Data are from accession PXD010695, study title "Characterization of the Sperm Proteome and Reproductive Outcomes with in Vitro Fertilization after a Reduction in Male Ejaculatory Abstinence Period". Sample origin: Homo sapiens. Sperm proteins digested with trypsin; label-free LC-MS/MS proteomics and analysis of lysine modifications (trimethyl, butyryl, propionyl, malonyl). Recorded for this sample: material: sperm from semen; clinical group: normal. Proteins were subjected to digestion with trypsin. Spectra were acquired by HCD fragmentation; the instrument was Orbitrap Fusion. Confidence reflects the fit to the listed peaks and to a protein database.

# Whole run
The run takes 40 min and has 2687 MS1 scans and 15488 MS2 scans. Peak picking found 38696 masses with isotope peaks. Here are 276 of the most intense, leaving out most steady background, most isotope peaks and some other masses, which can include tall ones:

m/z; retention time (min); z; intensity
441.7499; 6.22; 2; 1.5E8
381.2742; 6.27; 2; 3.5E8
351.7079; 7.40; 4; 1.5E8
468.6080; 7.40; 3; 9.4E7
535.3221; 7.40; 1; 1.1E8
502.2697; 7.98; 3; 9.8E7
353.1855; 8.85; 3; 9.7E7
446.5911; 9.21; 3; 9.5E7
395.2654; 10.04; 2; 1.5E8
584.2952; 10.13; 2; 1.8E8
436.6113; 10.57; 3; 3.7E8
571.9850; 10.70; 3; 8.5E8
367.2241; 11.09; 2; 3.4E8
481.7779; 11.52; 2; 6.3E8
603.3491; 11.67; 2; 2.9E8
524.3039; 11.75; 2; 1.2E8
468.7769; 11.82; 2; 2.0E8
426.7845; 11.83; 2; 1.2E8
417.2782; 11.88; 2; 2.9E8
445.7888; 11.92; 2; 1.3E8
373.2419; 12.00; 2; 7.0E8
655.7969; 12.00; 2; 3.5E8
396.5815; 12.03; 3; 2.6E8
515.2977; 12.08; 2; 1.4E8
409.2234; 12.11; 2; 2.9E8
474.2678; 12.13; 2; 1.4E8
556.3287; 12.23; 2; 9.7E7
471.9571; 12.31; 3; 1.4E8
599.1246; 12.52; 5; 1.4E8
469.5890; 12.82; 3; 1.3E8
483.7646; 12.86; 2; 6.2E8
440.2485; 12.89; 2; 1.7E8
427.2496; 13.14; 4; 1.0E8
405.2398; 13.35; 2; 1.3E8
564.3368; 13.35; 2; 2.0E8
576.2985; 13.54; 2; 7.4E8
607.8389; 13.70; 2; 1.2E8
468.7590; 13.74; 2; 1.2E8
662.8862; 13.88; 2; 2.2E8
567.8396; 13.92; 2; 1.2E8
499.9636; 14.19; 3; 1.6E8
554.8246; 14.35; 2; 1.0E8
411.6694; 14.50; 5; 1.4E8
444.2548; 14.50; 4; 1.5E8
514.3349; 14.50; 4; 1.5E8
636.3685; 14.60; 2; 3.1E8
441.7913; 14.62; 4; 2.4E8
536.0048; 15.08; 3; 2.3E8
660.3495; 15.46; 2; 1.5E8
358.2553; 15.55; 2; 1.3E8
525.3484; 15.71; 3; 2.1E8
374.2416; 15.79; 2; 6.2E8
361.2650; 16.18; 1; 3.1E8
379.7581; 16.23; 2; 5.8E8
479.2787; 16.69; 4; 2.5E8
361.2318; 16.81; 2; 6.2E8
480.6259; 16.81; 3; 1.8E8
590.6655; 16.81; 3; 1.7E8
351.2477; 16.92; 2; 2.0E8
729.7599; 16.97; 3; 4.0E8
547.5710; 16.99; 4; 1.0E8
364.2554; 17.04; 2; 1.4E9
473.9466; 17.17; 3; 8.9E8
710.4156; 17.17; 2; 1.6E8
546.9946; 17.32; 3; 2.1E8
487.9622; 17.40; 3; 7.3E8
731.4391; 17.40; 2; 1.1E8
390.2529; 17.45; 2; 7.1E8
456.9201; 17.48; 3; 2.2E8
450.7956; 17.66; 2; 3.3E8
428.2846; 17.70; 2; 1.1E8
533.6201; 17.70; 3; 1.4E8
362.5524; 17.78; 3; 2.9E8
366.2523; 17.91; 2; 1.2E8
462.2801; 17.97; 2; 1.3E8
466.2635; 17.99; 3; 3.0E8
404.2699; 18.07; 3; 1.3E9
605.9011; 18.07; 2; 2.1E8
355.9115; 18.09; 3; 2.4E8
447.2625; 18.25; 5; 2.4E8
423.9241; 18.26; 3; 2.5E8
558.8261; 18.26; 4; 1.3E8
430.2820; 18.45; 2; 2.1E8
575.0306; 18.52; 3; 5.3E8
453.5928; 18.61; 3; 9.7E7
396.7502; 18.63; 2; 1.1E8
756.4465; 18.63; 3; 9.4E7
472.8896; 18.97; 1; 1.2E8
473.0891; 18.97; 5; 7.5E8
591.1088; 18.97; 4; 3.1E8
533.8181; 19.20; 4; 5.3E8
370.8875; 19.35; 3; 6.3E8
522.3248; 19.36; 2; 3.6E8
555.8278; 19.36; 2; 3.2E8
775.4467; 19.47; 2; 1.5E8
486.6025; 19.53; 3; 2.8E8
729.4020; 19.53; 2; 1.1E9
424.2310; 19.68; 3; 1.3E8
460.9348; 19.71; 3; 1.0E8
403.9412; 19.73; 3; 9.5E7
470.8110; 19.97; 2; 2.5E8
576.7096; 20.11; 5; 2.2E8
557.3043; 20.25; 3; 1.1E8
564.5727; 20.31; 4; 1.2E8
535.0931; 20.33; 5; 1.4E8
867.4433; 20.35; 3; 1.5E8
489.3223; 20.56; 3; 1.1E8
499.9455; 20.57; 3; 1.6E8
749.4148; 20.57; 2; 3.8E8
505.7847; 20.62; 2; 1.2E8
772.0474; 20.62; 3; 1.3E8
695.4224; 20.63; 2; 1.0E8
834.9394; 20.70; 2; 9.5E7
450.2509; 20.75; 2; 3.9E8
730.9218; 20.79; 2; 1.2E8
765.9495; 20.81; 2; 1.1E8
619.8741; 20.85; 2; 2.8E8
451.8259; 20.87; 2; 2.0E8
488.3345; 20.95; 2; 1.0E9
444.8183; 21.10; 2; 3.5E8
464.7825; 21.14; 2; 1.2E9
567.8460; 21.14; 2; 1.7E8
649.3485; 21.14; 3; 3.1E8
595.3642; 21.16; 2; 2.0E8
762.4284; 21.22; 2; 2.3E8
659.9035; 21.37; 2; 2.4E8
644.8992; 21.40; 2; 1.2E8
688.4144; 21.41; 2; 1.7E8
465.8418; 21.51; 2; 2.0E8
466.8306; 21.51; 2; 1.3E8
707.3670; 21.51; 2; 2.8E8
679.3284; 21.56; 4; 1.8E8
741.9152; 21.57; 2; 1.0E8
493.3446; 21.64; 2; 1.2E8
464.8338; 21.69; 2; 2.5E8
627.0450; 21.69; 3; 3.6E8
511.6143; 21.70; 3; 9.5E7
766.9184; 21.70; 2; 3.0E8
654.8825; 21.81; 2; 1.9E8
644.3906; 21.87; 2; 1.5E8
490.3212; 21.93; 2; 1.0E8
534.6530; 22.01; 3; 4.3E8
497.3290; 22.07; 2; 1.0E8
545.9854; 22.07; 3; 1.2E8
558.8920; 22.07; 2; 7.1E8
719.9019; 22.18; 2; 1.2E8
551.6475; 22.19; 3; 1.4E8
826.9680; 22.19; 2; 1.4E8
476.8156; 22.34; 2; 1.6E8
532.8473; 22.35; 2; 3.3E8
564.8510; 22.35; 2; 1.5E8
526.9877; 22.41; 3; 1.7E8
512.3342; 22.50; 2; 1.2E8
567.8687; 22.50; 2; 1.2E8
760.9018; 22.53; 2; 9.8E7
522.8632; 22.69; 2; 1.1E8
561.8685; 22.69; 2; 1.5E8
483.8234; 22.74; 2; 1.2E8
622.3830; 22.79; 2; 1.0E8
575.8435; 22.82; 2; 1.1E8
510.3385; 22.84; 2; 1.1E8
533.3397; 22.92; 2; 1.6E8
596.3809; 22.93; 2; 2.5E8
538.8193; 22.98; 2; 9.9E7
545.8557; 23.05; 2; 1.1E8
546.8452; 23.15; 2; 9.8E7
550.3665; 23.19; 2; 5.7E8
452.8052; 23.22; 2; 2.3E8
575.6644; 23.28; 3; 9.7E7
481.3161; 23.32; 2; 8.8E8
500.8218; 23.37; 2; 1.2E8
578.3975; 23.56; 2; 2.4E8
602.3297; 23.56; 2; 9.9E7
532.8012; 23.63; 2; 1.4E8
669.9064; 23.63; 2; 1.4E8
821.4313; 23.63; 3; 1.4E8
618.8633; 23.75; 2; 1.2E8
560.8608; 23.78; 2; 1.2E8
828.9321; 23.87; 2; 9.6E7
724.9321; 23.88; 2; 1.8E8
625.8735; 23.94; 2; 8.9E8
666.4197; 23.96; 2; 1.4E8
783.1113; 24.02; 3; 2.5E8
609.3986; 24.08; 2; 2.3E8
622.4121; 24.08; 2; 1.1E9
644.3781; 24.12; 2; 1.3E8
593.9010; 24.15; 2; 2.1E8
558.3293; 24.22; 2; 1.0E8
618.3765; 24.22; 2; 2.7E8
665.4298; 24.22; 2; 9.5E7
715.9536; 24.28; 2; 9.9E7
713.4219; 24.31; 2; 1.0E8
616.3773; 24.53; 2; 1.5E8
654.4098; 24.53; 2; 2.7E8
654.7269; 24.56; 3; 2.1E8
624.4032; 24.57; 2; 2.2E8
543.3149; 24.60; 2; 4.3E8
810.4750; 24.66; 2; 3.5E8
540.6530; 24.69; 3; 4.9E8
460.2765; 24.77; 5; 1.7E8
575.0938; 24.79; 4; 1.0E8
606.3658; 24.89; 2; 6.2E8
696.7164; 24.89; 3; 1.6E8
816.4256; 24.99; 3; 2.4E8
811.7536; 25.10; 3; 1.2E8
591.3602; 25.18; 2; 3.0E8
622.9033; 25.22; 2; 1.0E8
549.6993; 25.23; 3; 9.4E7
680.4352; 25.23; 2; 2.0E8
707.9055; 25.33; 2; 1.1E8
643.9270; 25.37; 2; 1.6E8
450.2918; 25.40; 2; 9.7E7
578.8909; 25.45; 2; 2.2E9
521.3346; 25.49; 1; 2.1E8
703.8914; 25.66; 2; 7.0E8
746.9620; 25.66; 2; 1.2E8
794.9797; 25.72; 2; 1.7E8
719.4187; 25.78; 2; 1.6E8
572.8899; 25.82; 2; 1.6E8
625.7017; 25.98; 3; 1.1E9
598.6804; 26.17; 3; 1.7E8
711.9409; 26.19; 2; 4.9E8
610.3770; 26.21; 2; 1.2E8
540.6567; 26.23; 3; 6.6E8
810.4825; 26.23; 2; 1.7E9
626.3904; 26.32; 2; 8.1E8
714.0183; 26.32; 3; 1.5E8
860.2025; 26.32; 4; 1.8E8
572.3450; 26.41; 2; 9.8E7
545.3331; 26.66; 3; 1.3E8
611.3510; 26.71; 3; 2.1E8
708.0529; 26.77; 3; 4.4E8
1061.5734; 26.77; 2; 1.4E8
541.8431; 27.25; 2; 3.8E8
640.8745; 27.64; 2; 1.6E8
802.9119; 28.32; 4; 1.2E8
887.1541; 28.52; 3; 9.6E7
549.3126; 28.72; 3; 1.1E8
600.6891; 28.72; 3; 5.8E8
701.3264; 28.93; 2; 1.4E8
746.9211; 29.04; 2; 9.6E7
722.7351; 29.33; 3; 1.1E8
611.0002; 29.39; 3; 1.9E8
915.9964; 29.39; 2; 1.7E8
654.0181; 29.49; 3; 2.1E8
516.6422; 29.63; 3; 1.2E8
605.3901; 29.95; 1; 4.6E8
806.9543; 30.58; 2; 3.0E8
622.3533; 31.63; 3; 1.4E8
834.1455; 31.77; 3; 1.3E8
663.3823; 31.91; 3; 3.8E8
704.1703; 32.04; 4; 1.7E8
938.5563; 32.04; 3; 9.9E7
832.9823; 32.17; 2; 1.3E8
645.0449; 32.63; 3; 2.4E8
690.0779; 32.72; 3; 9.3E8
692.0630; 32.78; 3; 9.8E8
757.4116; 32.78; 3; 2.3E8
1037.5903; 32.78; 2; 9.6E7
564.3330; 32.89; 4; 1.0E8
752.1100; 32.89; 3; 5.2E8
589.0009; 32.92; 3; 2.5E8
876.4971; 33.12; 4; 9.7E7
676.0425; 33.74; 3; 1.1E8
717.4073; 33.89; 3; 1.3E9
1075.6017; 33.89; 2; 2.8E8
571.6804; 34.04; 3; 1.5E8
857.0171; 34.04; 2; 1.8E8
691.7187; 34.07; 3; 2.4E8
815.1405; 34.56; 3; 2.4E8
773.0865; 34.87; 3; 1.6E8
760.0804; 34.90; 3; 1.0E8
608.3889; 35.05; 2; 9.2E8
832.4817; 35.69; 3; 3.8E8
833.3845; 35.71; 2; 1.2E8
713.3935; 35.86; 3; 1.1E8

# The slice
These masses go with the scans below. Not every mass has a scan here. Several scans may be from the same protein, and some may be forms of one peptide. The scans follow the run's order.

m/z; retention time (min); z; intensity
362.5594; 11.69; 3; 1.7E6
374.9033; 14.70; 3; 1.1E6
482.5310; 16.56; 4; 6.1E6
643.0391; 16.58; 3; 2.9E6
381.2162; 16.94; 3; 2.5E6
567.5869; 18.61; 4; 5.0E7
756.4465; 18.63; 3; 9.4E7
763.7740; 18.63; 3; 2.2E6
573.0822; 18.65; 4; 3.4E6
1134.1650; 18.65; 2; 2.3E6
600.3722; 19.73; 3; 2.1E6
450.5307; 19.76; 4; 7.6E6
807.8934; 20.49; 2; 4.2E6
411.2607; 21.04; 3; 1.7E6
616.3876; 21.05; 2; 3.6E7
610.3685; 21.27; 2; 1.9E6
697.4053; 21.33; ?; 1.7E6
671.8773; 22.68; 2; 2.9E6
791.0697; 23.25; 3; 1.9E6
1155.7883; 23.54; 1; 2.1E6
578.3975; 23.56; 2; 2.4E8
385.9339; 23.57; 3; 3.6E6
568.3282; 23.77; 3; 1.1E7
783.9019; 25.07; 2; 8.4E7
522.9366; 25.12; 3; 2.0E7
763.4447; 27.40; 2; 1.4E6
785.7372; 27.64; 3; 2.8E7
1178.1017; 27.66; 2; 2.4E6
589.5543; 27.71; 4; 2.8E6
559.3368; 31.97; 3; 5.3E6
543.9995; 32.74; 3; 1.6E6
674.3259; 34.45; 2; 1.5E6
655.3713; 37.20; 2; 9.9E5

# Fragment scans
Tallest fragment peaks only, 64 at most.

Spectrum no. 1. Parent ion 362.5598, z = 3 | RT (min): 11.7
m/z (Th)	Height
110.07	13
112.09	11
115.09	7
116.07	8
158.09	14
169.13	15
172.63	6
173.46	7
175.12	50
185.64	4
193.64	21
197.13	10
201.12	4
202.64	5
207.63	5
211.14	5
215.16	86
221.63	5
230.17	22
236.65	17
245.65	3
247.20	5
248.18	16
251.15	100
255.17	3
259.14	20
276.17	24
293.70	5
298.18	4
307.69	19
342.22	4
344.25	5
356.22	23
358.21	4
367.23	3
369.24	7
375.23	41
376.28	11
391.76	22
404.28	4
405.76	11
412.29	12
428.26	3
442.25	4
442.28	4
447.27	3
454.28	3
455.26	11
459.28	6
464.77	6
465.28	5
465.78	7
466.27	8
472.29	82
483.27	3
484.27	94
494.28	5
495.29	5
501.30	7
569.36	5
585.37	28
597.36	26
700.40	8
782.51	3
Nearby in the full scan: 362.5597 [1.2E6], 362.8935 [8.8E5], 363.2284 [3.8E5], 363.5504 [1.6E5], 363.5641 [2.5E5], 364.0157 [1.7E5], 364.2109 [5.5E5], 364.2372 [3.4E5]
Matched peaks: 175.12 [y1] | 276.17 [y2] | 375.23 [y3] | 472.29 [y4] | 236.65 [y4^2+] | 585.37 [y5] | 700.40 [y6] | 193.64 [b1^2+] | 501.30 [b2] | 251.15 [b2^2+] | 307.69 [b3^2+] | 356.22 [b4^2+] | 405.76 [b5^2+] | 158.09 [y1-NH3] | 259.14 [y2-NH3] | 358.21 [y3-NH3] | 454.28 [y4-H2O] | 455.26 [y4-NH3] | 484.27 [b2-NH3] | 597.36 [b3-NH3] | 447.27 [b6-H2O^2+] | 169.13 [internal PV-CO] | 197.13 [internal PV] | 201.12 [internal VT] | 211.14 [internal LP] | 298.18 [internal PVT] | 112.09 [imm R-NH3] | 230.17 [tag ion]
Peptide matches:
1. [TMT6plex]-RDLPVTR - secure, 99%
Source protein: F-actin-capping protein subunit alpha-3 (CAPZA3, Q96KX2)

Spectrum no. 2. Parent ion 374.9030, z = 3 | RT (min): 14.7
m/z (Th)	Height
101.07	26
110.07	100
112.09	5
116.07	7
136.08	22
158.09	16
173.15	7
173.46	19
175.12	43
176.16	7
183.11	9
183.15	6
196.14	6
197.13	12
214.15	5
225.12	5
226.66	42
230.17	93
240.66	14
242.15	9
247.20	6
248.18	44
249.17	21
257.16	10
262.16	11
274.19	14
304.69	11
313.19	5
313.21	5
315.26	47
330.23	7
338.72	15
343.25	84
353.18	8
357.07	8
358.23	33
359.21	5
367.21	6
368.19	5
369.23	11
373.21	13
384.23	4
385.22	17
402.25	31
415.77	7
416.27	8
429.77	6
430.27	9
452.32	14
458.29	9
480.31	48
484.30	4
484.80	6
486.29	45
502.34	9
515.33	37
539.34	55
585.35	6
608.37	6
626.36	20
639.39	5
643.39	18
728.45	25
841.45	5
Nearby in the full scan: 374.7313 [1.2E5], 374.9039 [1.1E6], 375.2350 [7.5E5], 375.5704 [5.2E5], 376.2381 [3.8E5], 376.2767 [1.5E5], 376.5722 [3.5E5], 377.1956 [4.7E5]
Matched peaks: 175.12 [y1] | 274.19 [y2] | 402.25 [y3] | 515.33 [y4] | 643.39 [y5] | 343.25 [b1] | 480.31 [b2] | 240.66 [b2^2+] | 608.37 [b3] | 304.69 [b3^2+] | 158.09 [y1-NH3] | 257.16 [y2-NH3] | 384.23 [y3-H2O] | 385.22 [y3-NH3] | 626.36 [y5-NH3] | 315.26 [a1] | 452.32 [a2] | 369.23 [p-NH3^3+] | 214.15 [internal QL-CO] | 242.15 [internal QL] | 101.07 [imm Q] | 110.07 [imm H] | 112.09 [imm R-NH3] | 230.17 [tag ion]
Peptide matches:
1. [TMT6plex]-IHQLQVR - secure, 99%
Source protein: Intermembrane lipid transfer protein VPS13D (VPS13D, Q5THJ4)

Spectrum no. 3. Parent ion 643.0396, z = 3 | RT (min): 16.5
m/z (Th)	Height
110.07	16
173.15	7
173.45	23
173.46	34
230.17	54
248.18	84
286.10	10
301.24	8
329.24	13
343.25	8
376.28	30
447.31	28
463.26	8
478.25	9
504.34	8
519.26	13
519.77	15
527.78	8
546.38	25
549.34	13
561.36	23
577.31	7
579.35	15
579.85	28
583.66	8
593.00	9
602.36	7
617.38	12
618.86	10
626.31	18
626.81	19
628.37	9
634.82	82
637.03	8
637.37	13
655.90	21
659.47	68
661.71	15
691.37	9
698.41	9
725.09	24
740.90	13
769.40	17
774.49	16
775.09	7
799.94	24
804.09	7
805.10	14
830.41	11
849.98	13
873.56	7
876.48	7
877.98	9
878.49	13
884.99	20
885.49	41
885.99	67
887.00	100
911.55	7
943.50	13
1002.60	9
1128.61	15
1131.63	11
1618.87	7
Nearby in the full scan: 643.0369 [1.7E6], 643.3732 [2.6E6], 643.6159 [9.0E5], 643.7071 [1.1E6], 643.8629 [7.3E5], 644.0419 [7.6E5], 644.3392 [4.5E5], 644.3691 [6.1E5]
Matched peaks: 376.28 [y1] | 447.31 [y2] | 546.38 [y3] | 659.47 [y4] | 774.49 [y5] | 873.56 [y6] | 1002.60 [y7] | 579.85 [y8^2+] | 637.37 [y9^2+] | 799.94 [y12^2+] | 329.24 [b1] | 769.40 [b5] | 463.26 [b6^2+] | 527.78 [b7^2+] | 577.31 [b8^2+] | 634.82 [b9^2+] | 691.37 [b10^2+] | 740.90 [b11^2+] | 519.26 [b7-NH3^2+] | 626.31 [b9-NH3^2+] | 301.24 [a1] | 637.03 [p-H2O^3+] | 110.07 [imm H] | 230.17 [tag ion] | 519.77 [b7-NH3^2+ M+1] | 626.81 [b9-NH3^2+ M+1]
Peptide matches:
1. [TMT6plex]-VTSHDREVDIVAK[TMT6plex] - secure, 99%
Source protein: Golgi-associated RAB2 interactor protein 3 (GARIN3, Q8TC56)

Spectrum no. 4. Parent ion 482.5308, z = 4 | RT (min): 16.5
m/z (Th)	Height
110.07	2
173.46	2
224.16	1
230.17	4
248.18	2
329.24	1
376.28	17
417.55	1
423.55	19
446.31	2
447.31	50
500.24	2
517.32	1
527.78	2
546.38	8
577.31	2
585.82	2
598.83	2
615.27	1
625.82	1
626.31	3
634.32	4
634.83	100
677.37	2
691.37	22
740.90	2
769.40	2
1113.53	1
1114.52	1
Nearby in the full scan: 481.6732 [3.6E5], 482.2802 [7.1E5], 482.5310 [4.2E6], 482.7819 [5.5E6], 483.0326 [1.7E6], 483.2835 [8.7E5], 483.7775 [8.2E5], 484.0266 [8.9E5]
Same neutral mass as scan 3, in a different charge state and at about the same time. Recurring here: scan 3's b7^2+, b8^2+, b9^2+, b10^2+, b11^2+, y1, y2 and y3.
Matched peaks: 376.28 [y1] | 447.31 [y2] | 224.16 [y2^2+] | 546.38 [y3] | 329.24 [b1] | 517.32 [b3] | 769.40 [b5] | 527.78 [b7^2+] | 577.31 [b8^2+] | 634.83 [b9^2+] | 423.55 [b9^3+] | 691.37 [b10^2+] | 740.90 [b11^2+] | 625.82 [b9-H2O^2+] | 626.31 [b9-NH3^2+] | 500.24 [internal DREV] | 110.07 [imm H] | 230.17 [tag ion]
Peptide matches:
1. [TMT6plex]-VTSHDREVDIVAK[TMT6plex] - secure, 99%
Source protein: Golgi-associated RAB2 interactor protein 3 (GARIN3, Q8TC56)

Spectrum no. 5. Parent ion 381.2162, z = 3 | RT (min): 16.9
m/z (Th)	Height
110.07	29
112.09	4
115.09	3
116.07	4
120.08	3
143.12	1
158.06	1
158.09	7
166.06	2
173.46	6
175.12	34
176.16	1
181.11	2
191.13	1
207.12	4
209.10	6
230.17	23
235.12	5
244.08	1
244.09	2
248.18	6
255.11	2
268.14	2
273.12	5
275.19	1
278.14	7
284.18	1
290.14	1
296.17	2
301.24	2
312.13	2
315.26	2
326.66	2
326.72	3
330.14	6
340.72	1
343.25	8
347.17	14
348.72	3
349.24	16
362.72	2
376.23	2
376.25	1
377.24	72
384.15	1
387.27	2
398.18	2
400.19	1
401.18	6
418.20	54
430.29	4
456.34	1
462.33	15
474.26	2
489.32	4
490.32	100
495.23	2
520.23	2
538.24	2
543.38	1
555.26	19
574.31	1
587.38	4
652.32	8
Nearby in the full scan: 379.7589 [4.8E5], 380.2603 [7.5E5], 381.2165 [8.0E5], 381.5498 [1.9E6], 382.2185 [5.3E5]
Matched peaks: 175.12 [y1] | 290.14 [y2] | 347.17 [y3] | 418.20 [y4] | 555.26 [y5] | 278.14 [y5^2+] | 652.32 [y6] | 326.66 [y6^2+] | 377.24 [b1] | 490.32 [b2] | 587.38 [b3] | 362.72 [b4^2+] | 158.09 [y1-NH3] | 273.12 [y2-NH3] | 330.14 [y3-NH3] | 400.19 [y4-H2O] | 401.18 [y4-NH3] | 538.24 [y5-NH3] | 349.24 [a1] | 462.33 [a2] | 181.11 [internal HA-CO] | 207.12 [internal PH-CO] | 209.10 [internal HA] | 235.12 [internal PH] | 244.09 [internal AGD] | 110.07 [imm H] | 112.09 [imm R-NH3] | 120.08 [imm F] | 230.17 [tag ion]
Peptide matches:
1. [TMT6plex]-FLPHAGDR - secure, 99%
Source protein: WD and tetratricopeptide repeats protein 1 (WDTC1, Q8N5D0)

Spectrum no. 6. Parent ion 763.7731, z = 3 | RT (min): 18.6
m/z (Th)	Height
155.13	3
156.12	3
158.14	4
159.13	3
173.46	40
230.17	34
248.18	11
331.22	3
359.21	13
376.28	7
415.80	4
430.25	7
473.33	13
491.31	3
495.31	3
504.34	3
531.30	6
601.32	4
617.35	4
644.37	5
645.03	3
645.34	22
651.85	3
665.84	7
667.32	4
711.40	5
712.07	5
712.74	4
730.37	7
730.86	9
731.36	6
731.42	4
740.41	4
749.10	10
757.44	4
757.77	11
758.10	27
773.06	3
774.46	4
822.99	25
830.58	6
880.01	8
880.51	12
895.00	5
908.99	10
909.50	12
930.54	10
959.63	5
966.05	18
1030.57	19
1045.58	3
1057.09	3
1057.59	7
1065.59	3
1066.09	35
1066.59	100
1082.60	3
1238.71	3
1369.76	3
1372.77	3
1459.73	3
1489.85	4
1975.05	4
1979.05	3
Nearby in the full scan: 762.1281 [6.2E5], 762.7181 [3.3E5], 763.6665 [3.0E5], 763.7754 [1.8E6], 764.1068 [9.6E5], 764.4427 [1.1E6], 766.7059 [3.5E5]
Matched peaks: 376.28 [y1] | 473.33 [y2] | 830.58 [y3] | 415.80 [y3^2+] | 959.63 [y4] | 1238.71 [y6] | 774.46 [y9^2+] | 822.99 [y10^2+] | 880.01 [y11^2+] | 930.54 [y12^2+] | 966.05 [y13^2+] | 644.37 [y13^3+] | 359.21 [b1] | 430.25 [b2] | 531.30 [b3] | 645.34 [b4] | 1459.73 [b11] | 908.99 [b12^2+] | 331.22 [a1] | 617.35 [a4] | 757.77 [p-H2O^3+] | 758.10 [p-NH3^3+] | 230.17 [tag ion] | 880.51 [y11^2+ M+1] | 909.50 [b12^2+ M+1]
Peptide matches:
1. [TMT6plex]-EATNPPVIQEEK[TMT6plex]PK[TMT6plex] with a sodium ion in place of a proton (+21.982 Da); the site is not settled - probable, 90%
Source protein: Protein disulfide-isomerase A3 (PDIA3, P30101)

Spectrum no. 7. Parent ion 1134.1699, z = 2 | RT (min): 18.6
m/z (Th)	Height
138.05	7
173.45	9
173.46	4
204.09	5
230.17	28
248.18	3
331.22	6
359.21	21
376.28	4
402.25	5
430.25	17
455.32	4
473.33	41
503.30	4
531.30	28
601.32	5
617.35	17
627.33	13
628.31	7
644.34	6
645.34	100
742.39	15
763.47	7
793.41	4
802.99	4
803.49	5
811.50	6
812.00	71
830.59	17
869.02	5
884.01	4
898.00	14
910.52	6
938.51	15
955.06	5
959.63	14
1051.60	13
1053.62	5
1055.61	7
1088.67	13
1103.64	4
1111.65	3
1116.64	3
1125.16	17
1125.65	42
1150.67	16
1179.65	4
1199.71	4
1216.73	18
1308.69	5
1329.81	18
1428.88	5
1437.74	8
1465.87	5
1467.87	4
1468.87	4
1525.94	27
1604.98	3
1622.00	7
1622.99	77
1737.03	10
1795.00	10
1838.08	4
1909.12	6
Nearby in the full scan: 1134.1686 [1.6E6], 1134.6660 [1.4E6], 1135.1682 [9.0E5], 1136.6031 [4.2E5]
Against scan 6, the neutral mass is about 21.97 Da lighter. The peaks in common include scan 6's b1, b2, b3, b4, y1, y2, y3 and y4. Moved by the same mass, divided by the ion's charge: that scan's b11 to 1437.74, b12^2+ to 898.00, y6 to 1216.73, y9^2+ to 763.47, y10^2+ to 812.00.
Matched peaks: 376.28 [y1] | 473.33 [y2] | 830.59 [y3] | 959.63 [y4] | 1088.67 [y5] | 1216.73 [y6] | 1329.81 [y7] | 1428.88 [y8] | 1525.94 [y9] | 763.47 [y9^2+] | 1622.99 [y10] | 812.00 [y10^2+] | 1737.03 [y11] | 869.02 [y11^2+] | 1838.08 [y12] | 1909.12 [y13] | 955.06 [y13^2+] | 359.21 [b1] | 430.25 [b2] | 531.30 [b3] | 645.34 [b4] | 742.39 [b5] | 938.51 [b7] | 1051.60 [b8] | 1179.65 [b9] | 1308.69 [b10] | 1437.74 [b11] | 1795.00 [b12] | 898.00 [b12^2+] | 455.32 [y2-H2O] | 1199.71 [y6-NH3] | 1604.98 [y10-H2O] | 802.99 [y10-H2O^2+] | 627.33 [b4-H2O] | 628.31 [b4-NH3] | 331.22 [a1] | 402.25 [a2] | 503.30 [a3] | 617.35 [a4] | 910.52 [a7] | 1125.16 [p-H2O^2+] | 1125.65 [p-NH3^2+] | 230.17 [tag ion] | 803.49 [y10-H2O^2+ M+1]
Peptide matches:
1. [TMT6plex]-EATNPPVIQEEK[TMT6plex]PK[TMT6plex] - secure, 99%
Source protein: Protein disulfide-isomerase A3 (PDIA3, P30101)

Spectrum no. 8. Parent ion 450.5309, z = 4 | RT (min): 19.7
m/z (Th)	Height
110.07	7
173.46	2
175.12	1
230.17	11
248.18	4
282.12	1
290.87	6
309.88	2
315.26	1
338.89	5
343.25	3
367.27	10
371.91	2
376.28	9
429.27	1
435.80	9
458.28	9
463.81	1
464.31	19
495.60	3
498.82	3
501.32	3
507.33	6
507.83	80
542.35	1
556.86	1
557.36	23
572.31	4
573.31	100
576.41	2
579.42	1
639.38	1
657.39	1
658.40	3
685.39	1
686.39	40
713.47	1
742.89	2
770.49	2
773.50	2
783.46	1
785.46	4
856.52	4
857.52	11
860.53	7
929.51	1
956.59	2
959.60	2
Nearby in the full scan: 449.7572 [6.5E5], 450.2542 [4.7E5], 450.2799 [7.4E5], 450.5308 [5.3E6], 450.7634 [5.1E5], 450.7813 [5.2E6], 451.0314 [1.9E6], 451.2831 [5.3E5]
Matched peaks: 376.28 [y1] | 367.27 [y2^2+] | 435.80 [y3^2+] | 290.87 [y3^3+] | 464.31 [y4^2+] | 309.88 [y4^3+] | 507.83 [y5^2+] | 338.89 [y5^3+] | 557.36 [y6^2+] | 371.91 [y6^3+] | 343.25 [b1] | 458.28 [b2] | 573.31 [b3] | 686.39 [b4] | 785.46 [b5] | 929.51 [b7] | 498.82 [y5-H2O^2+] | 315.26 [a1] | 658.40 [a4] | 282.12 [internal SGH] | 639.38 [internal SGHK[TMT6plex]] | 110.07 [imm H] | 230.17 [tag ion]
Peptide matches:
1. [TMT6plex]-IDDIVSGHK[TMT6plex]K[TMT6plex] - secure, 99%
Source protein: T-complex protein 1 subunit gamma (CCT3, P49368)

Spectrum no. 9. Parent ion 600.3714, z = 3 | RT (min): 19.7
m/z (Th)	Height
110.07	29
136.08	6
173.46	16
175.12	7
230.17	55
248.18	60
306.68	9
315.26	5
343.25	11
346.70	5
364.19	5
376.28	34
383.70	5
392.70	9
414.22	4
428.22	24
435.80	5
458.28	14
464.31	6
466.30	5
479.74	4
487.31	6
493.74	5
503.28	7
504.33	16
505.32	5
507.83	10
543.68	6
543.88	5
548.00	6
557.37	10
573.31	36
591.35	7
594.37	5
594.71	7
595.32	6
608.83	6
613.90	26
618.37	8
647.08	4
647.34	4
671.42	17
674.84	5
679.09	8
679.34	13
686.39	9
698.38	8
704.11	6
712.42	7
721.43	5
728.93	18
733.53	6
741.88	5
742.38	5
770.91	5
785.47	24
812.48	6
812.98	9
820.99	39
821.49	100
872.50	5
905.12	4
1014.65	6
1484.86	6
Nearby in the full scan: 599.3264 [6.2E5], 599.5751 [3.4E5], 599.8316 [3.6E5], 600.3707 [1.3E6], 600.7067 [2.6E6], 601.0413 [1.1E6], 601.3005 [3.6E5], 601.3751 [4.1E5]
The same neutral mass as scan 8, in a different charge state and at about the same time. The peaks in common include that scan's b2, b3, b4, y1, y3^2+, y4^2+, y5^2+ and y6^2+.
Matched peaks: 376.28 [y1] | 733.53 [y2] | 435.80 [y3^2+] | 464.31 [y4^2+] | 1014.65 [y5] | 507.83 [y5^2+] | 557.37 [y6^2+] | 613.90 [y7^2+] | 671.42 [y8^2+] | 728.93 [y9^2+] | 343.25 [b1] | 458.28 [b2] | 573.31 [b3] | 686.39 [b4] | 872.50 [b6] | 712.42 [b9^2+] | 315.26 [a1] | 594.37 [p-H2O^3+] | 110.07 [imm H] | 230.17 [tag ion]
Peptide matches:
1. [TMT6plex]-IDDIVSGHK[TMT6plex]K[TMT6plex] - secure, 99%
Source protein: T-complex protein 1 subunit gamma (CCT3, P49368)

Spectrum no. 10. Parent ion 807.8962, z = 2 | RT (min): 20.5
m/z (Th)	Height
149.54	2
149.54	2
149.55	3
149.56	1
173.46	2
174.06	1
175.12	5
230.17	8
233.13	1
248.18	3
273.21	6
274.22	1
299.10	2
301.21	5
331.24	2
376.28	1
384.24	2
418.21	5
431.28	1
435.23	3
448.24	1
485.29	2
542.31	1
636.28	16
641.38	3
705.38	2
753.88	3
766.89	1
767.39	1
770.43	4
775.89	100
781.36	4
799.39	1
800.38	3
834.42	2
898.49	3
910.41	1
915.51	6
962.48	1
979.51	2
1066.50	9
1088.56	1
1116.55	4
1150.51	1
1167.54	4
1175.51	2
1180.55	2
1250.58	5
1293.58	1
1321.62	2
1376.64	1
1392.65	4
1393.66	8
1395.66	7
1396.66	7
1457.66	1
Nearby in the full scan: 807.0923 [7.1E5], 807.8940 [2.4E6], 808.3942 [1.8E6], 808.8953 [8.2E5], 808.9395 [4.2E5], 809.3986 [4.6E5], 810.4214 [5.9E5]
Matched peaks: 175.12 [y1] | 435.23 [y3] | 781.36 [y5] | 910.41 [y6] | 1066.50 [y8] | 1167.54 [y9] | 301.21 [b1] | 448.24 [b2] | 705.38 [b5] | 834.42 [b6] | 962.48 [b7] | 1180.55 [b8] | 418.21 [y3-NH3] | 636.28 [y4-NH3] | 1150.51 [y9-NH3] | 1250.58 [y10-CH4SO] | 384.24 [b2-CH4SO] | 485.29 [b3-CH4SO] | 542.31 [b4-CH4SO] | 641.38 [b5-CH4SO] | 770.43 [b6-CH4SO] | 898.49 [b7-CH4SO] | 1116.55 [b8-CH4SO] | 273.21 [a1] | 775.89 [p-CH4SO^2+] | 230.17 [tag ion]
Peptide matches:
1. [TMT6plex]-AM[Oxidation]TGVEQW[Dioxidation]PYR - probable, 90%
Source protein: T-complex protein 1 subunit gamma (CCT3, P49368)

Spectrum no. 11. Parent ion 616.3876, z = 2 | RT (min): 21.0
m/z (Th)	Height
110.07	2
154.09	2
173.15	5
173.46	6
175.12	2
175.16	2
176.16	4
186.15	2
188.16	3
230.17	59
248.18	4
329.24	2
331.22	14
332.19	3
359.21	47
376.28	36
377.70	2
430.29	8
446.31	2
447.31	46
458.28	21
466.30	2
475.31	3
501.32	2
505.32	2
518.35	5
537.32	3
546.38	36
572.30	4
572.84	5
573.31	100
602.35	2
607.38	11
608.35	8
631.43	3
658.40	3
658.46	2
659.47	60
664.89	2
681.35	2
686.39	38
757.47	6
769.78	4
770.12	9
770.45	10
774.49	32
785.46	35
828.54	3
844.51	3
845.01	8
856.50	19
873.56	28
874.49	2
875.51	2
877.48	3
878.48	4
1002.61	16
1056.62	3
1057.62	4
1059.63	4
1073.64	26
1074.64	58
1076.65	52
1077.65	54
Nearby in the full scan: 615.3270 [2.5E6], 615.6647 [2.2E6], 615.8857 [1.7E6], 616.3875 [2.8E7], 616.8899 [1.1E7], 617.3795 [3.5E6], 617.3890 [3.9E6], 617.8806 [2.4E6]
Compared with scan 4, the neutral mass is about 695.33 Da lighter. The peaks in common include scan 4's y1, y2 and y3.
Matched peaks: 376.28 [y1] | 447.31 [y2] | 546.38 [y3] | 659.47 [y4] | 774.49 [y5] | 873.56 [y6] | 359.21 [b1] | 458.28 [b2] | 573.31 [b3] | 686.39 [b4] | 785.46 [b5] | 856.50 [b6] | 757.47 [y5-NH3] | 331.22 [a1] | 430.29 [a2] | 658.40 [a4] | 607.38 [p-H2O^2+] | 230.17 [tag ion]
Peptide matches:
1. [TMT6plex]-EVDIVAK[TMT6plex] - secure, 99%
Source protein: Golgi-associated RAB2 interactor protein 3 (GARIN3, Q8TC56)

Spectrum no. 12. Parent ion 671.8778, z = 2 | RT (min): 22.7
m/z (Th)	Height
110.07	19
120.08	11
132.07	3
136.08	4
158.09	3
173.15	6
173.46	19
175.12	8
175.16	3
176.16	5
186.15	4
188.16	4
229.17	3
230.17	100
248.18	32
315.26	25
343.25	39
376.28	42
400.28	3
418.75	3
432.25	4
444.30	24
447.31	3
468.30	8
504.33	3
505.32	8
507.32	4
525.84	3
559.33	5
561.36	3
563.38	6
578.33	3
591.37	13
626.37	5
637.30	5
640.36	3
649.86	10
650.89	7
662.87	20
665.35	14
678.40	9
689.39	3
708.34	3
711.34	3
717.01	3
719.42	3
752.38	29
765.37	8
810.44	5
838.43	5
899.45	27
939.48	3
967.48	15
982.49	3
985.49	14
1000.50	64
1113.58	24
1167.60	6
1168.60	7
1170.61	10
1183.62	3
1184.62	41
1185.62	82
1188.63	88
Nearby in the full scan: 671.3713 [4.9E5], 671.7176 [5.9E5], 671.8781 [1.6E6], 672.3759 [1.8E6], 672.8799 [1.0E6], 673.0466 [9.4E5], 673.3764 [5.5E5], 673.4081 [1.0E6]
Matched peaks: 376.28 [y1] | 505.32 [y2] | 665.35 [y3] | 752.38 [y4] | 899.45 [y5] | 1000.50 [y6] | 343.25 [b1] | 444.30 [b2] | 591.37 [b3] | 678.40 [b4] | 838.43 [b5] | 967.48 [b6] | 982.49 [y6-H2O] | 315.26 [a1] | 563.38 [a3] | 810.44 [a5] | 939.48 [a6] | 662.87 [p-H2O^2+] | 120.08 [imm F] | 230.17 [tag ion]
Peptide matches:
1. [TMT6plex]-LTFSC[Carbamidomethyl]EK[TMT6plex] - secure, 99%
Source protein: Deleted in lung and esophageal cancer protein 1 (DLEC1, Q9Y238)

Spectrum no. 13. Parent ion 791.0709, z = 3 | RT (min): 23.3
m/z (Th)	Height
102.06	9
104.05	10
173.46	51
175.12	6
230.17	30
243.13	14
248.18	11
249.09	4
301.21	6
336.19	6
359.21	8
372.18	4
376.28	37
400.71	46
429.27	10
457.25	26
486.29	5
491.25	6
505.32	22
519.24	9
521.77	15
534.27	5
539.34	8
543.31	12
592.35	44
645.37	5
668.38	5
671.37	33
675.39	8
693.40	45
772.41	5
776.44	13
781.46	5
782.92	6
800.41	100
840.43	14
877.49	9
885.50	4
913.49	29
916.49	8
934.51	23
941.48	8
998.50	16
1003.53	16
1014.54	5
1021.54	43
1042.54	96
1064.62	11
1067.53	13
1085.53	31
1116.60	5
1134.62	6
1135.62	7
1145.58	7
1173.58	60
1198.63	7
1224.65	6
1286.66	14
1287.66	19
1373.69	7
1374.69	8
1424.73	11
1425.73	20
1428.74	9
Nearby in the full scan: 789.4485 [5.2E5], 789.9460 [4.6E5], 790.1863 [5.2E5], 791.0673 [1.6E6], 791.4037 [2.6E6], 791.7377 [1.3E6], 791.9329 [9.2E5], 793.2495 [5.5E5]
Matched peaks: 376.28 [y1] | 505.32 [y2] | 592.35 [y3] | 693.40 [y4] | 840.43 [y5] | 941.48 [y6] | 998.50 [y7] | 1085.53 [y8] | 1198.63 [y9] | 301.21 [b1] | 429.27 [b2] | 486.29 [b3] | 543.31 [b4] | 671.37 [b5] | 800.41 [b6] | 913.49 [b7] | 1042.54 [b8] | 1173.58 [b9] | 1286.66 [b10] | 1373.69 [b11] | 675.39 [y4-H2O] | 776.44 [y5-CH4SO] | 877.49 [y6-CH4SO] | 934.51 [y7-CH4SO] | 1021.54 [y8-CH4SO] | 1067.53 [y8-H2O] | 534.27 [y8-H2O^2+] | 1134.62 [y9-CH4SO] | 772.41 [a6] | 885.50 [a7] | 1014.54 [a8] | 1145.58 [a9] | 243.13 [internal EL] | 249.09 [internal TM[Oxidation]] | 372.18 [internal ELE] | 102.06 [imm E] | 104.05 [imm M] | 230.17 [tag ion] | 1135.62 [y9-CH4SO M+1] | 1287.66 [b10 M+1] | 1374.69 [b11 M+1]
Peptide matches:
1. [TMT6plex]-AQGGQELEMISGTM[Oxidation]TSEK[TMT6plex] - secure, 99%
Source protein: Golgi-associated RAB2 interactor protein 3 (GARIN3, Q8TC56)

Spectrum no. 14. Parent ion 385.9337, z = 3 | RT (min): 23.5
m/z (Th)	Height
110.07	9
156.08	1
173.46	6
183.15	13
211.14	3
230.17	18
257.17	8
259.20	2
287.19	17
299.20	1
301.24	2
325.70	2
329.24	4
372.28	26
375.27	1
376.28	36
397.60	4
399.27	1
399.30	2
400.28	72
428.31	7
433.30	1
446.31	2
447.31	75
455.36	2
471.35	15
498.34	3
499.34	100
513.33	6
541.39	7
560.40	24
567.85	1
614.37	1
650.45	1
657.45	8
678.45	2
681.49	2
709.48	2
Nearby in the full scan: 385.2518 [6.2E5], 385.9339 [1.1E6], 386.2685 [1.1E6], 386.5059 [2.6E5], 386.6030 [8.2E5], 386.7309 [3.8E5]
Matched peaks: 376.28 [y1] | 447.31 [y2] | 560.40 [y3] | 657.45 [y4] | 287.19 [b1] | 400.28 [b2] | 499.34 [b3] | 709.48 [b5] | 259.20 [a1] | 372.28 [a2] | 471.35 [a3] | 681.49 [a5] | 183.15 [internal PL-CO] | 211.14 [internal PL] | 230.17 [tag ion]
Peptide matches:
1. [TMT6plex]-GIVPLAK[TMT6plex] - secure, 99%
Source protein: Protein disulfide-isomerase A3 (PDIA3, P30101) (or a close relative)

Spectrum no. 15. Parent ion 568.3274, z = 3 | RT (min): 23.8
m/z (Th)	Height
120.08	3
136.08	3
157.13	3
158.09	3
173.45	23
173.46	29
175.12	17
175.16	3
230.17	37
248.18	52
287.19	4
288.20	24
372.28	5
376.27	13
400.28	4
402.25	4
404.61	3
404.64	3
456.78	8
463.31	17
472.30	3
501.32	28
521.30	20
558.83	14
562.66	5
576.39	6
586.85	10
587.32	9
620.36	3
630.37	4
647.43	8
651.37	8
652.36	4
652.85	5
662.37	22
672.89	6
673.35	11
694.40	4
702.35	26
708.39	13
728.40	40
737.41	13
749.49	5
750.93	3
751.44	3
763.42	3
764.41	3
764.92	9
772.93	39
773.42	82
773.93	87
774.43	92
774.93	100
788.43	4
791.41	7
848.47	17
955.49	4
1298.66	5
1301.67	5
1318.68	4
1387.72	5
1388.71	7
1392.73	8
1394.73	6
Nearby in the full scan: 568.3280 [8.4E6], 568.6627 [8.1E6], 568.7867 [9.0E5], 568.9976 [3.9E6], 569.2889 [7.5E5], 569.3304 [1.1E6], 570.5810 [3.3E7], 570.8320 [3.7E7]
Matched peaks: 175.12 [y1] | 288.20 [y2] | 402.25 [y3] | 501.32 [y6^2+] | 558.83 [y7^2+] | 672.89 [y9^2+] | 472.30 [b2] | 587.32 [b3] | 702.35 [b4] | 586.85 [b6^2+] | 651.37 [b7^2+] | 708.39 [b8^2+] | 158.09 [y1-NH3] | 562.66 [p-NH3^3+] | 230.17 [tag ion]
Peptide matches:
1. [TMT6plex]-ELDDLK[TMT6plex]ENLR - probable, 90%
Source protein: Basal body-orientation factor 1 (BBOF1, Q8ND07)

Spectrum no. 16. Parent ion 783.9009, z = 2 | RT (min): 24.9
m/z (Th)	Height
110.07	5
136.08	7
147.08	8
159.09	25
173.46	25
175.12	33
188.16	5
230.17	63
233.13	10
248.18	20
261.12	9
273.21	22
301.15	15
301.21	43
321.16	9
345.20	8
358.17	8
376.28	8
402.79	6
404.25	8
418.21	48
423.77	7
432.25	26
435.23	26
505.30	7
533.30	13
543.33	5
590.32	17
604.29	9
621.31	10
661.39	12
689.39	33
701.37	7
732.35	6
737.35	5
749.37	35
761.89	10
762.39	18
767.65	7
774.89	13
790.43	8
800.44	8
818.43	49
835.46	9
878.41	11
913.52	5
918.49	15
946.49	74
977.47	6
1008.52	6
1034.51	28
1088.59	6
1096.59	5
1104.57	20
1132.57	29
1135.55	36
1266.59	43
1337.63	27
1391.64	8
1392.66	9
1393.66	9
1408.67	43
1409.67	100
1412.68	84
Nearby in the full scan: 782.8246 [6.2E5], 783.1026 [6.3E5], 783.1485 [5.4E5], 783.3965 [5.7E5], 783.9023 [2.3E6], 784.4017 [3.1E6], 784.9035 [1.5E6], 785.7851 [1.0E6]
Against scan 10, the neutral mass is about 47.99 Da lighter. Shared peaks include scan 10's b1, y1 and y3. Moved by the same mass: that scan's b8 to 1132.57.
Matched peaks: 175.12 [y1] | 435.23 [y3] | 621.31 [y4] | 749.37 [y5] | 878.41 [y6] | 1034.51 [y8] | 1135.55 [y9] | 1266.59 [y10] | 301.21 [b1] | 432.25 [b2] | 533.30 [b3] | 590.32 [b4] | 689.39 [b5] | 818.43 [b6] | 946.49 [b7] | 1132.57 [b8] | 321.16 [y2-NH3] | 418.21 [y3-NH3] | 604.29 [y4-NH3] | 732.35 [y5-NH3] | 273.21 [a1] | 404.25 [a2] | 505.30 [a3] | 661.39 [a5] | 790.43 [a6] | 918.49 [a7] | 1104.57 [a8] | 774.89 [p-H2O^2+] | 233.13 [internal PY-CO] | 261.12 [internal PY] | 136.08 [imm Y] | 159.09 [imm W] | 230.17 [tag ion]
Peptide matches:
1. [TMT6plex]-AMTGVEQWPYR - secure, 99%
Source protein: T-complex protein 1 subunit gamma (CCT3, P49368)

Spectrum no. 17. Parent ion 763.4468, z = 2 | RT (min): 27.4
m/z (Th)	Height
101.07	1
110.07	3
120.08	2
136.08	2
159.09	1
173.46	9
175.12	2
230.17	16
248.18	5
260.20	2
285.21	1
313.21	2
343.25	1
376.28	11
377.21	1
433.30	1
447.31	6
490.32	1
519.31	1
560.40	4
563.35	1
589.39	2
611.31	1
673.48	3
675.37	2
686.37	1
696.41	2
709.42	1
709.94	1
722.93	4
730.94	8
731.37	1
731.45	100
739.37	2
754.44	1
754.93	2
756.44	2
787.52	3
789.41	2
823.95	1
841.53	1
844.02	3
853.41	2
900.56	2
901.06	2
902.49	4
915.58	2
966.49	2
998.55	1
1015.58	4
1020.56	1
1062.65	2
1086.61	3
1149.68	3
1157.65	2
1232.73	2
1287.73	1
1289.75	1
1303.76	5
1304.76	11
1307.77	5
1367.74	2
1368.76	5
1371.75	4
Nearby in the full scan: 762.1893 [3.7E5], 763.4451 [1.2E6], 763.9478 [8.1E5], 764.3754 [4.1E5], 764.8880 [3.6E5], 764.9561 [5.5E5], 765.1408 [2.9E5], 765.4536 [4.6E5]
Matched peaks: 376.28 [y1] | 447.31 [y2] | 560.40 [y3] | 673.48 [y4] | 787.52 [y5] | 915.58 [y6] | 1062.65 [y7] | 1149.68 [y8] | 377.21 [b1] | 611.31 [b3] | 739.37 [b4] | 853.41 [b5] | 966.49 [b6] | 675.37 [b4-CH4SO] | 789.41 [b5-CH4SO] | 902.49 [b6-CH4SO] | 1015.58 [b7-CH4SO] | 1086.61 [b8-CH4SO] | 731.45 [p-CH4SO^2+] | 754.44 [p-H2O^2+] | 754.93 [p-NH3^2+] | 101.07 [imm Q] | 120.08 [imm F] | 230.17 [tag ion]
Peptide matches:
1. [TMT6plex]-M[Oxidation]SFQNLLAK[TMT6plex] - secure, 99%
Source protein: AP-3 complex subunit delta-1 (AP3D1, O14617)

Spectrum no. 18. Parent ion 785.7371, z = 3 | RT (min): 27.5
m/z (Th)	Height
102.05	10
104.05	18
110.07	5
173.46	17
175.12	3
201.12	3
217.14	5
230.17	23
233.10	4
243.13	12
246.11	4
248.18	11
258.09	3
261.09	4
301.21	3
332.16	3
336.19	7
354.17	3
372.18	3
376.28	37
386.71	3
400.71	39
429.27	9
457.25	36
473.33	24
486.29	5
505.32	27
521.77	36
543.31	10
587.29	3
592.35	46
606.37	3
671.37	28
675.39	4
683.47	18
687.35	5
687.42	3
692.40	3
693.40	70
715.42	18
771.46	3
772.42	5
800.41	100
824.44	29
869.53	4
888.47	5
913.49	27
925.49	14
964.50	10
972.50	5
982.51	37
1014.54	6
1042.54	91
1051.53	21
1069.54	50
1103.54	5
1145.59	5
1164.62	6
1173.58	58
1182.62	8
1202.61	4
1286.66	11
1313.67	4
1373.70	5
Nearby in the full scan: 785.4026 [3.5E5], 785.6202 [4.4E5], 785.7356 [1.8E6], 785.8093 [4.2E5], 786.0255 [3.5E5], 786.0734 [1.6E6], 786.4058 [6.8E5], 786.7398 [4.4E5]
Relative to scan 13, the neutral mass is about 16.00 Da lighter. Recurring here: that scan's b8, b9, b10, b11, y1, y2, y3 and y4. Moved by the same mass: that scan's y5 to 824.44, y6 to 925.49, y7 to 982.51, y8 to 1069.54, y9 to 1182.62.
Matched peaks: 376.28 [y1] | 505.32 [y2] | 592.35 [y3] | 693.40 [y4] | 824.44 [y5] | 925.49 [y6] | 982.51 [y7] | 1069.54 [y8] | 1182.62 [y9] | 1313.67 [y10] | 301.21 [b1] | 429.27 [b2] | 486.29 [b3] | 543.31 [b4] | 671.37 [b5] | 800.41 [b6] | 913.49 [b7] | 1042.54 [b8] | 1173.58 [b9] | 1286.66 [b10] | 1373.70 [b11] | 675.39 [y4-H2O] | 964.50 [y7-H2O] | 1051.53 [y8-H2O] | 1164.62 [y9-H2O] | 772.42 [a6] | 1014.54 [a8] | 1145.59 [a9] | 201.12 [internal IS] | 233.10 [internal TM] | 243.13 [internal EL] | 246.11 [internal SGT] | 261.09 [internal EM] | 332.16 [internal MIS] | 354.17 [internal ELE-H2O] | 372.18 [internal ELE] | 102.05 [imm E] | 104.05 [imm M] | 230.17 [tag ion]
Peptide matches:
1. [TMT6plex]-AQGGQELEMISGTMTSEK[TMT6plex] - secure, 99%
Source protein: Golgi-associated RAB2 interactor protein 3 (GARIN3, Q8TC56)

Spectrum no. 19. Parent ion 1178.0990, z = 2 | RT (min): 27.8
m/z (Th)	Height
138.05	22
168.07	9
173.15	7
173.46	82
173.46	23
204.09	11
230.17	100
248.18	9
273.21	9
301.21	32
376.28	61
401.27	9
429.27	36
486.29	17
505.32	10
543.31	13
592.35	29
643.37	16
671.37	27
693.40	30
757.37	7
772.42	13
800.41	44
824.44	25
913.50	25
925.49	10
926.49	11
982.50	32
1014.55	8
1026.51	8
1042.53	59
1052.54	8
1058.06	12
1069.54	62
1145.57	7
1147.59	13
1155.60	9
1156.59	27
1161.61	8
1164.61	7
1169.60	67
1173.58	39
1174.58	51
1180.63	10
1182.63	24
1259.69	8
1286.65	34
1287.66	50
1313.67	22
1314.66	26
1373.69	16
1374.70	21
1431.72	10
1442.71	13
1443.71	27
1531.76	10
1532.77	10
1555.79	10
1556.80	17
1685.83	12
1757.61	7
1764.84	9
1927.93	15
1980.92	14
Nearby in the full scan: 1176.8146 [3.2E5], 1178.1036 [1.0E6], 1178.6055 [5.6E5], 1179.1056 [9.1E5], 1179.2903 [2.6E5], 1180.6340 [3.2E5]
Same neutral mass as scan 18, in a different charge state and at about the same time. Recurring here: scan 18's y3, y4, y5, y6, y7, y8, y9 and y10.
Matched peaks: 376.28 [y1] | 505.32 [y2] | 592.35 [y3] | 693.40 [y4] | 824.44 [y5] | 925.49 [y6] | 982.50 [y7] | 1069.54 [y8] | 1182.63 [y9] | 1313.67 [y10] | 1442.71 [y11] | 1555.79 [y12] | 301.21 [b1] | 429.27 [b2] | 486.29 [b3] | 543.31 [b4] | 671.37 [b5] | 800.41 [b6] | 913.50 [b7] | 1042.53 [b8] | 1173.58 [b9] | 1286.65 [b10] | 1373.69 [b11] | 1531.76 [b13] | 1164.61 [y9-H2O] | 273.21 [a1] | 401.27 [a2] | 643.37 [a5] | 772.42 [a6] | 1014.55 [a8] | 1145.57 [a9] | 1169.60 [p-NH3^2+] | 230.17 [tag ion] | 926.49 [y6 M+1] | 1174.58 [b9 M+1] | 1287.66 [b10 M+1] | 1314.66 [y10 M+1] | 1374.70 [b11 M+1] | 1532.77 [b13 M+1] | 1556.80 [y12 M+1]
Peptide matches:
1. [TMT6plex]-AQGGQELEMISGTMTSEK[TMT6plex] - secure, 99%
Source protein: Golgi-associated RAB2 interactor protein 3 (GARIN3, Q8TC56)

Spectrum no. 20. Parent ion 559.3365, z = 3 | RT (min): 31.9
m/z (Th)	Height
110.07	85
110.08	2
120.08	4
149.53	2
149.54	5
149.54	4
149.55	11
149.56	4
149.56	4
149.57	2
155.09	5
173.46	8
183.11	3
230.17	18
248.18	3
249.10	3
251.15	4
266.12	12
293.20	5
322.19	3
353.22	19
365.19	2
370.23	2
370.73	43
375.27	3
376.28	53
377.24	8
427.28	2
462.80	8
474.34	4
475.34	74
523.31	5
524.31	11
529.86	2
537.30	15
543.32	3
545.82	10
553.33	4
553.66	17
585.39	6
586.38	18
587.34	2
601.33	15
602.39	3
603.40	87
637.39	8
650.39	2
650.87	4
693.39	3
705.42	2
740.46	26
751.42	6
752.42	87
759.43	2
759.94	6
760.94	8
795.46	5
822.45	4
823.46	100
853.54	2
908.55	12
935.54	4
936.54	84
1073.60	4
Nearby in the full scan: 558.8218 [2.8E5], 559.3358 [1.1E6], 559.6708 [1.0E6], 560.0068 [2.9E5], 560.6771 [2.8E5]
Matched peaks: 376.28 [y1] | 475.34 [y2] | 603.40 [y3] | 740.46 [y4] | 370.73 [y4^2+] | 853.54 [y5] | 427.28 [y5^2+] | 462.80 [y6^2+] | 650.39 [y9^2+] | 377.24 [b1] | 524.31 [b2] | 637.39 [b3] | 752.42 [b4] | 823.46 [b5] | 936.54 [b6] | 1073.60 [b7] | 537.30 [b7^2+] | 601.33 [b8^2+] | 650.87 [b9^2+] | 585.39 [y3-H2O] | 586.38 [y3-NH3] | 795.46 [a5] | 908.55 [a6] | 553.33 [p-H2O^3+] | 553.66 [p-NH3^3+] | 251.15 [internal LH] | 266.12 [internal HQ] | 322.19 [internal ALH] | 365.19 [internal HQV] | 110.07 [imm H] | 120.08 [imm F] | 230.17 [tag ion]
Peptide matches:
1. [TMT6plex]-FFLDALHQVK[TMT6plex] - secure, 99%
Source protein: Basal body-orientation factor 1 (BBOF1, Q8ND07)

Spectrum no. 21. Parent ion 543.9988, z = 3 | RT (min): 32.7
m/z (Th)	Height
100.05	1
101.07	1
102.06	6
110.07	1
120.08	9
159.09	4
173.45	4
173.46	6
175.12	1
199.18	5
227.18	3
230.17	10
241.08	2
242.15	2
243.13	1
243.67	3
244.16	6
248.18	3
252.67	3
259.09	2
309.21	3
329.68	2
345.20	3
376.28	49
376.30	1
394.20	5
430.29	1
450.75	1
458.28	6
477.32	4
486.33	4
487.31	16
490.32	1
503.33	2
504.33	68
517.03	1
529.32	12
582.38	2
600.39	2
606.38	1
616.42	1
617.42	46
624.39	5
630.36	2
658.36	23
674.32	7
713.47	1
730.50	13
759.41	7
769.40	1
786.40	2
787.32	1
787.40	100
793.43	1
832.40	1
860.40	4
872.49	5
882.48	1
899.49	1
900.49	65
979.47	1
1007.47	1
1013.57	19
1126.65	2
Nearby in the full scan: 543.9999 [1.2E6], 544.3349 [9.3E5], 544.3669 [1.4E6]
Matched peaks: 376.28 [y1] | 504.33 [y2] | 252.67 [y2^2+] | 617.42 [y3] | 309.21 [y3^2+] | 730.50 [y4] | 345.20 [b1] | 458.28 [b2] | 529.32 [b3] | 658.36 [b4] | 787.40 [b5] | 900.49 [b6] | 1013.57 [b7] | 1126.65 [b8] | 486.33 [y2-H2O] | 487.31 [y2-NH3] | 244.16 [y2-NH3^2+] | 600.39 [y3-NH3] | 713.47 [y4-NH3] | 769.40 [b5-H2O] | 882.48 [b6-H2O] | 430.29 [a2] | 630.36 [a4] | 759.41 [a5] | 872.49 [a6] | 199.18 [internal LL-CO] | 227.18 [internal LL] | 241.08 [internal EE-H2O] | 242.15 [internal LQ] | 243.13 [internal EL] | 259.09 [internal EE] | 101.07 [imm Q] | 102.06 [imm E] | 230.17 [tag ion]
Peptide matches:
1. [TMT6plex]-DIAEELLLQK[TMT6plex] - secure, 99%
Source protein: Regulator of G-protein signaling 22 (RGS22, Q8NE09)

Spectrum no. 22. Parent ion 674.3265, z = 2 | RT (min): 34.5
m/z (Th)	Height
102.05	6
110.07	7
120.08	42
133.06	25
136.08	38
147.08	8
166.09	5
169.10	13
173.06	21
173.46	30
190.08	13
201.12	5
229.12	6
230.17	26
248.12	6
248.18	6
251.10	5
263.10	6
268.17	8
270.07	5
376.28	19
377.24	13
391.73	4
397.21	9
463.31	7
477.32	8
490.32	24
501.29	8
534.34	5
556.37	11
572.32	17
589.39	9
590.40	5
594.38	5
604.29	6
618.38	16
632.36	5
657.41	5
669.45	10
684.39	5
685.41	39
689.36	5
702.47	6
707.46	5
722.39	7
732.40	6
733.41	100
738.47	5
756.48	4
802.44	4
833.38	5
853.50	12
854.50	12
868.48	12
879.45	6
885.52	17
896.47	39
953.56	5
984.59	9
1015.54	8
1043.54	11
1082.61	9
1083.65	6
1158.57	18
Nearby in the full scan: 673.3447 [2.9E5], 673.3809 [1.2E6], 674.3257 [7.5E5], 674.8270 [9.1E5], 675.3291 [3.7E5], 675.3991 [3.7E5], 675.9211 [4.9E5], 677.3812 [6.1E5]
Matched peaks: 133.06 [y1] | 190.08 [y2] | 377.24 [b1] | 490.32 [b2] | 618.38 [b3] | 733.41 [b4] | 896.47 [b5] | 1043.54 [b6] | 1158.57 [b7] | 173.06 [y2-NH3] | 879.45 [b5-NH3] | 868.48 [a5] | 1015.54 [a6] | 263.10 [internal FD] | 120.08 [imm F] | 136.08 [imm Y] | 230.17 [tag ion]
Peptide matches:
1. [TMT6plex]-FLQDYFDGN - secure, 99%
Source protein: Protein disulfide-isomerase A3 (PDIA3, P30101)

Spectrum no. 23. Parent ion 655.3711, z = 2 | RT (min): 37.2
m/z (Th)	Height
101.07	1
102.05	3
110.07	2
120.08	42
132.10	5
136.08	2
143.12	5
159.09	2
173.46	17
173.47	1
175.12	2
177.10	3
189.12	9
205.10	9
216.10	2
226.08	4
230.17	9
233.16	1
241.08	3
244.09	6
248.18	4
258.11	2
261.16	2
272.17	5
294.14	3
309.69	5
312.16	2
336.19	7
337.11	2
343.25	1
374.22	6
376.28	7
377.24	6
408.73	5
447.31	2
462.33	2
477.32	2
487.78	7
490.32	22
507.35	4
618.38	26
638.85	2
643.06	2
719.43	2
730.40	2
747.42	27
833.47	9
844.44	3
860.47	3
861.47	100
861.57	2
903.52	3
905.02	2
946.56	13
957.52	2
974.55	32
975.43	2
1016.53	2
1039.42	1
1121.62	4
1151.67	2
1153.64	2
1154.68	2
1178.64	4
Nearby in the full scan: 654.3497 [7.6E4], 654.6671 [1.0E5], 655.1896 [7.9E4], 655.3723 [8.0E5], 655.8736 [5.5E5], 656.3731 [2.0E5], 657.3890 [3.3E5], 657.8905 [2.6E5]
Matched peaks: 132.10 [y1] | 189.12 [y2] | 336.19 [y3] | 377.24 [b1] | 490.32 [b2] | 618.38 [b3] | 747.42 [b4] | 861.47 [b5] | 974.55 [b6] | 1121.62 [b7] | 1178.64 [b8] | 844.44 [b5-NH3] | 957.52 [b6-NH3] | 462.33 [a2] | 719.43 [a4] | 833.47 [a5] | 946.56 [a6] | 177.10 [internal FG-CO] | 205.10 [internal FG] | 216.10 [internal EN-CO] | 226.08 [internal EN-H2O] | 233.16 [internal IF-CO] | 244.09 [internal EN] | 258.11 [internal QE] | 261.16 [internal IF] | 101.07 [imm Q] | 102.05 [imm E] | 120.08 [imm F] | 230.17 [tag ion]
Peptide matches:
1. [TMT6plex]-FIQENIFGI - secure, 99%
Source protein: Protein disulfide-isomerase A3 (PDIA3, P30101)

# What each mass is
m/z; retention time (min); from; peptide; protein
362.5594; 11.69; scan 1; [TMT6plex]-RDLPVTR; CAPZA3
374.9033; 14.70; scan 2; [TMT6plex]-IHQLQVR; VPS13D
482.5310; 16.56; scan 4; [TMT6plex]-VTSHDREVDIVAK[TMT6plex]; GARIN3
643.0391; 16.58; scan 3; [TMT6plex]-VTSHDREVDIVAK[TMT6plex]; GARIN3
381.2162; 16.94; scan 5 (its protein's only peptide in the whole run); [TMT6plex]-FLPHAGDR; WDTC1 (rests on one peptide)
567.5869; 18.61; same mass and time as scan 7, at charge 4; [TMT6plex]-EATNPPVIQEEK[TMT6plex]PK[TMT6plex]; PDIA3
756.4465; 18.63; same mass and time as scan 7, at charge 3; [TMT6plex]-EATNPPVIQEEK[TMT6plex]PK[TMT6plex]; PDIA3
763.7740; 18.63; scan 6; [TMT6plex]-EATNPPVIQEEK[TMT6plex]PK[TMT6plex] with a sodium ion in place of a proton (+21.982 Da) (unlocalised); PDIA3
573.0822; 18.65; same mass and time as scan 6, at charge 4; [TMT6plex]-EATNPPVIQEEK[TMT6plex]PK[TMT6plex] and a sodium ion in place of a proton (+21.982 Da), position not fixed by the fragments; PDIA3
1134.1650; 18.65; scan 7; [TMT6plex]-EATNPPVIQEEK[TMT6plex]PK[TMT6plex]; PDIA3
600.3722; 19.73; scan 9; [TMT6plex]-IDDIVSGHK[TMT6plex]K[TMT6plex]; CCT3
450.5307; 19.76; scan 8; [TMT6plex]-IDDIVSGHK[TMT6plex]K[TMT6plex]; CCT3
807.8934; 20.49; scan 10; [TMT6plex]-AM[Oxidation]TGVEQW[Dioxidation]PYR; CCT3
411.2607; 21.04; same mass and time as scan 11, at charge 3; [TMT6plex]-EVDIVAK[TMT6plex]; GARIN3
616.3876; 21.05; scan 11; [TMT6plex]-EVDIVAK[TMT6plex]; GARIN3
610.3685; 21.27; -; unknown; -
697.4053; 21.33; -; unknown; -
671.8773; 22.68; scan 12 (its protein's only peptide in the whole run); [TMT6plex]-LTFSC[Carbamidomethyl]EK[TMT6plex]; DLEC1 (rests on one peptide)
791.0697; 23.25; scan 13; [TMT6plex]-AQGGQELEMISGTM[Oxidation]TSEK[TMT6plex]; GARIN3
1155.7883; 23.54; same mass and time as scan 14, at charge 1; [TMT6plex]-GIVPLAK[TMT6plex]; PDIA3 (or a close relative)
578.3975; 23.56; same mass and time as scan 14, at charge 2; [TMT6plex]-GIVPLAK[TMT6plex]; PDIA3 (or a close relative)
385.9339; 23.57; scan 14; [TMT6plex]-GIVPLAK[TMT6plex]; PDIA3 (or a close relative)
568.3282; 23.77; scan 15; [TMT6plex]-ELDDLK[TMT6plex]ENLR; BBOF1
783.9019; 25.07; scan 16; [TMT6plex]-AMTGVEQWPYR; CCT3
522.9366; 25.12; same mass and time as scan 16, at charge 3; [TMT6plex]-AMTGVEQWPYR; CCT3
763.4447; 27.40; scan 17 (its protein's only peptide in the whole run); [TMT6plex]-M[Oxidation]SFQNLLAK[TMT6plex]; AP3D1 (rests on one peptide)
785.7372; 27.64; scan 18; [TMT6plex]-AQGGQELEMISGTMTSEK[TMT6plex]; GARIN3
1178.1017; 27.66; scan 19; [TMT6plex]-AQGGQELEMISGTMTSEK[TMT6plex]; GARIN3
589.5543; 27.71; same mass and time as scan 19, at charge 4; [TMT6plex]-AQGGQELEMISGTMTSEK[TMT6plex]; GARIN3
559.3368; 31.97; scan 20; [TMT6plex]-FFLDALHQVK[TMT6plex]; BBOF1
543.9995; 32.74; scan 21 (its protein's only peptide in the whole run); [TMT6plex]-DIAEELLLQK[TMT6plex]; RGS22 (rests on one peptide)
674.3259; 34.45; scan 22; [TMT6plex]-FLQDYFDGN; PDIA3
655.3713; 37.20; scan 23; [TMT6plex]-FIQENIFGI; PDIA3

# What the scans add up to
- Scans 3, 4, 11, 13, 18 and 19: 3 peptides of Golgi-associated RAB2 interactor protein 3 (GARIN3, Q8TC56). These scans cover residues 551-563 and 577-594 of its 605 residues.
- Scans 6, 7, 14, 22 and 23: 4 peptides of Protein disulfide-isomerase A3 (PDIA3, P30101). These scans cover residues 76-82, 235-243, 352-360 and 483-496 of its 505 residues. 1 of the peptides could also come from a close relative.
- Scans 8, 9, 10 and 16: 2 peptides of T-complex protein 1 subunit gamma (CCT3, P49368). These scans cover residues 428-438 and 519-528 of its 545 residues.
- Scans 15 and 20: 2 peptides of Basal body-orientation factor 1 (BBOF1, Q8ND07). These scans cover residues 162-171 and 362-371 of its 529 residues.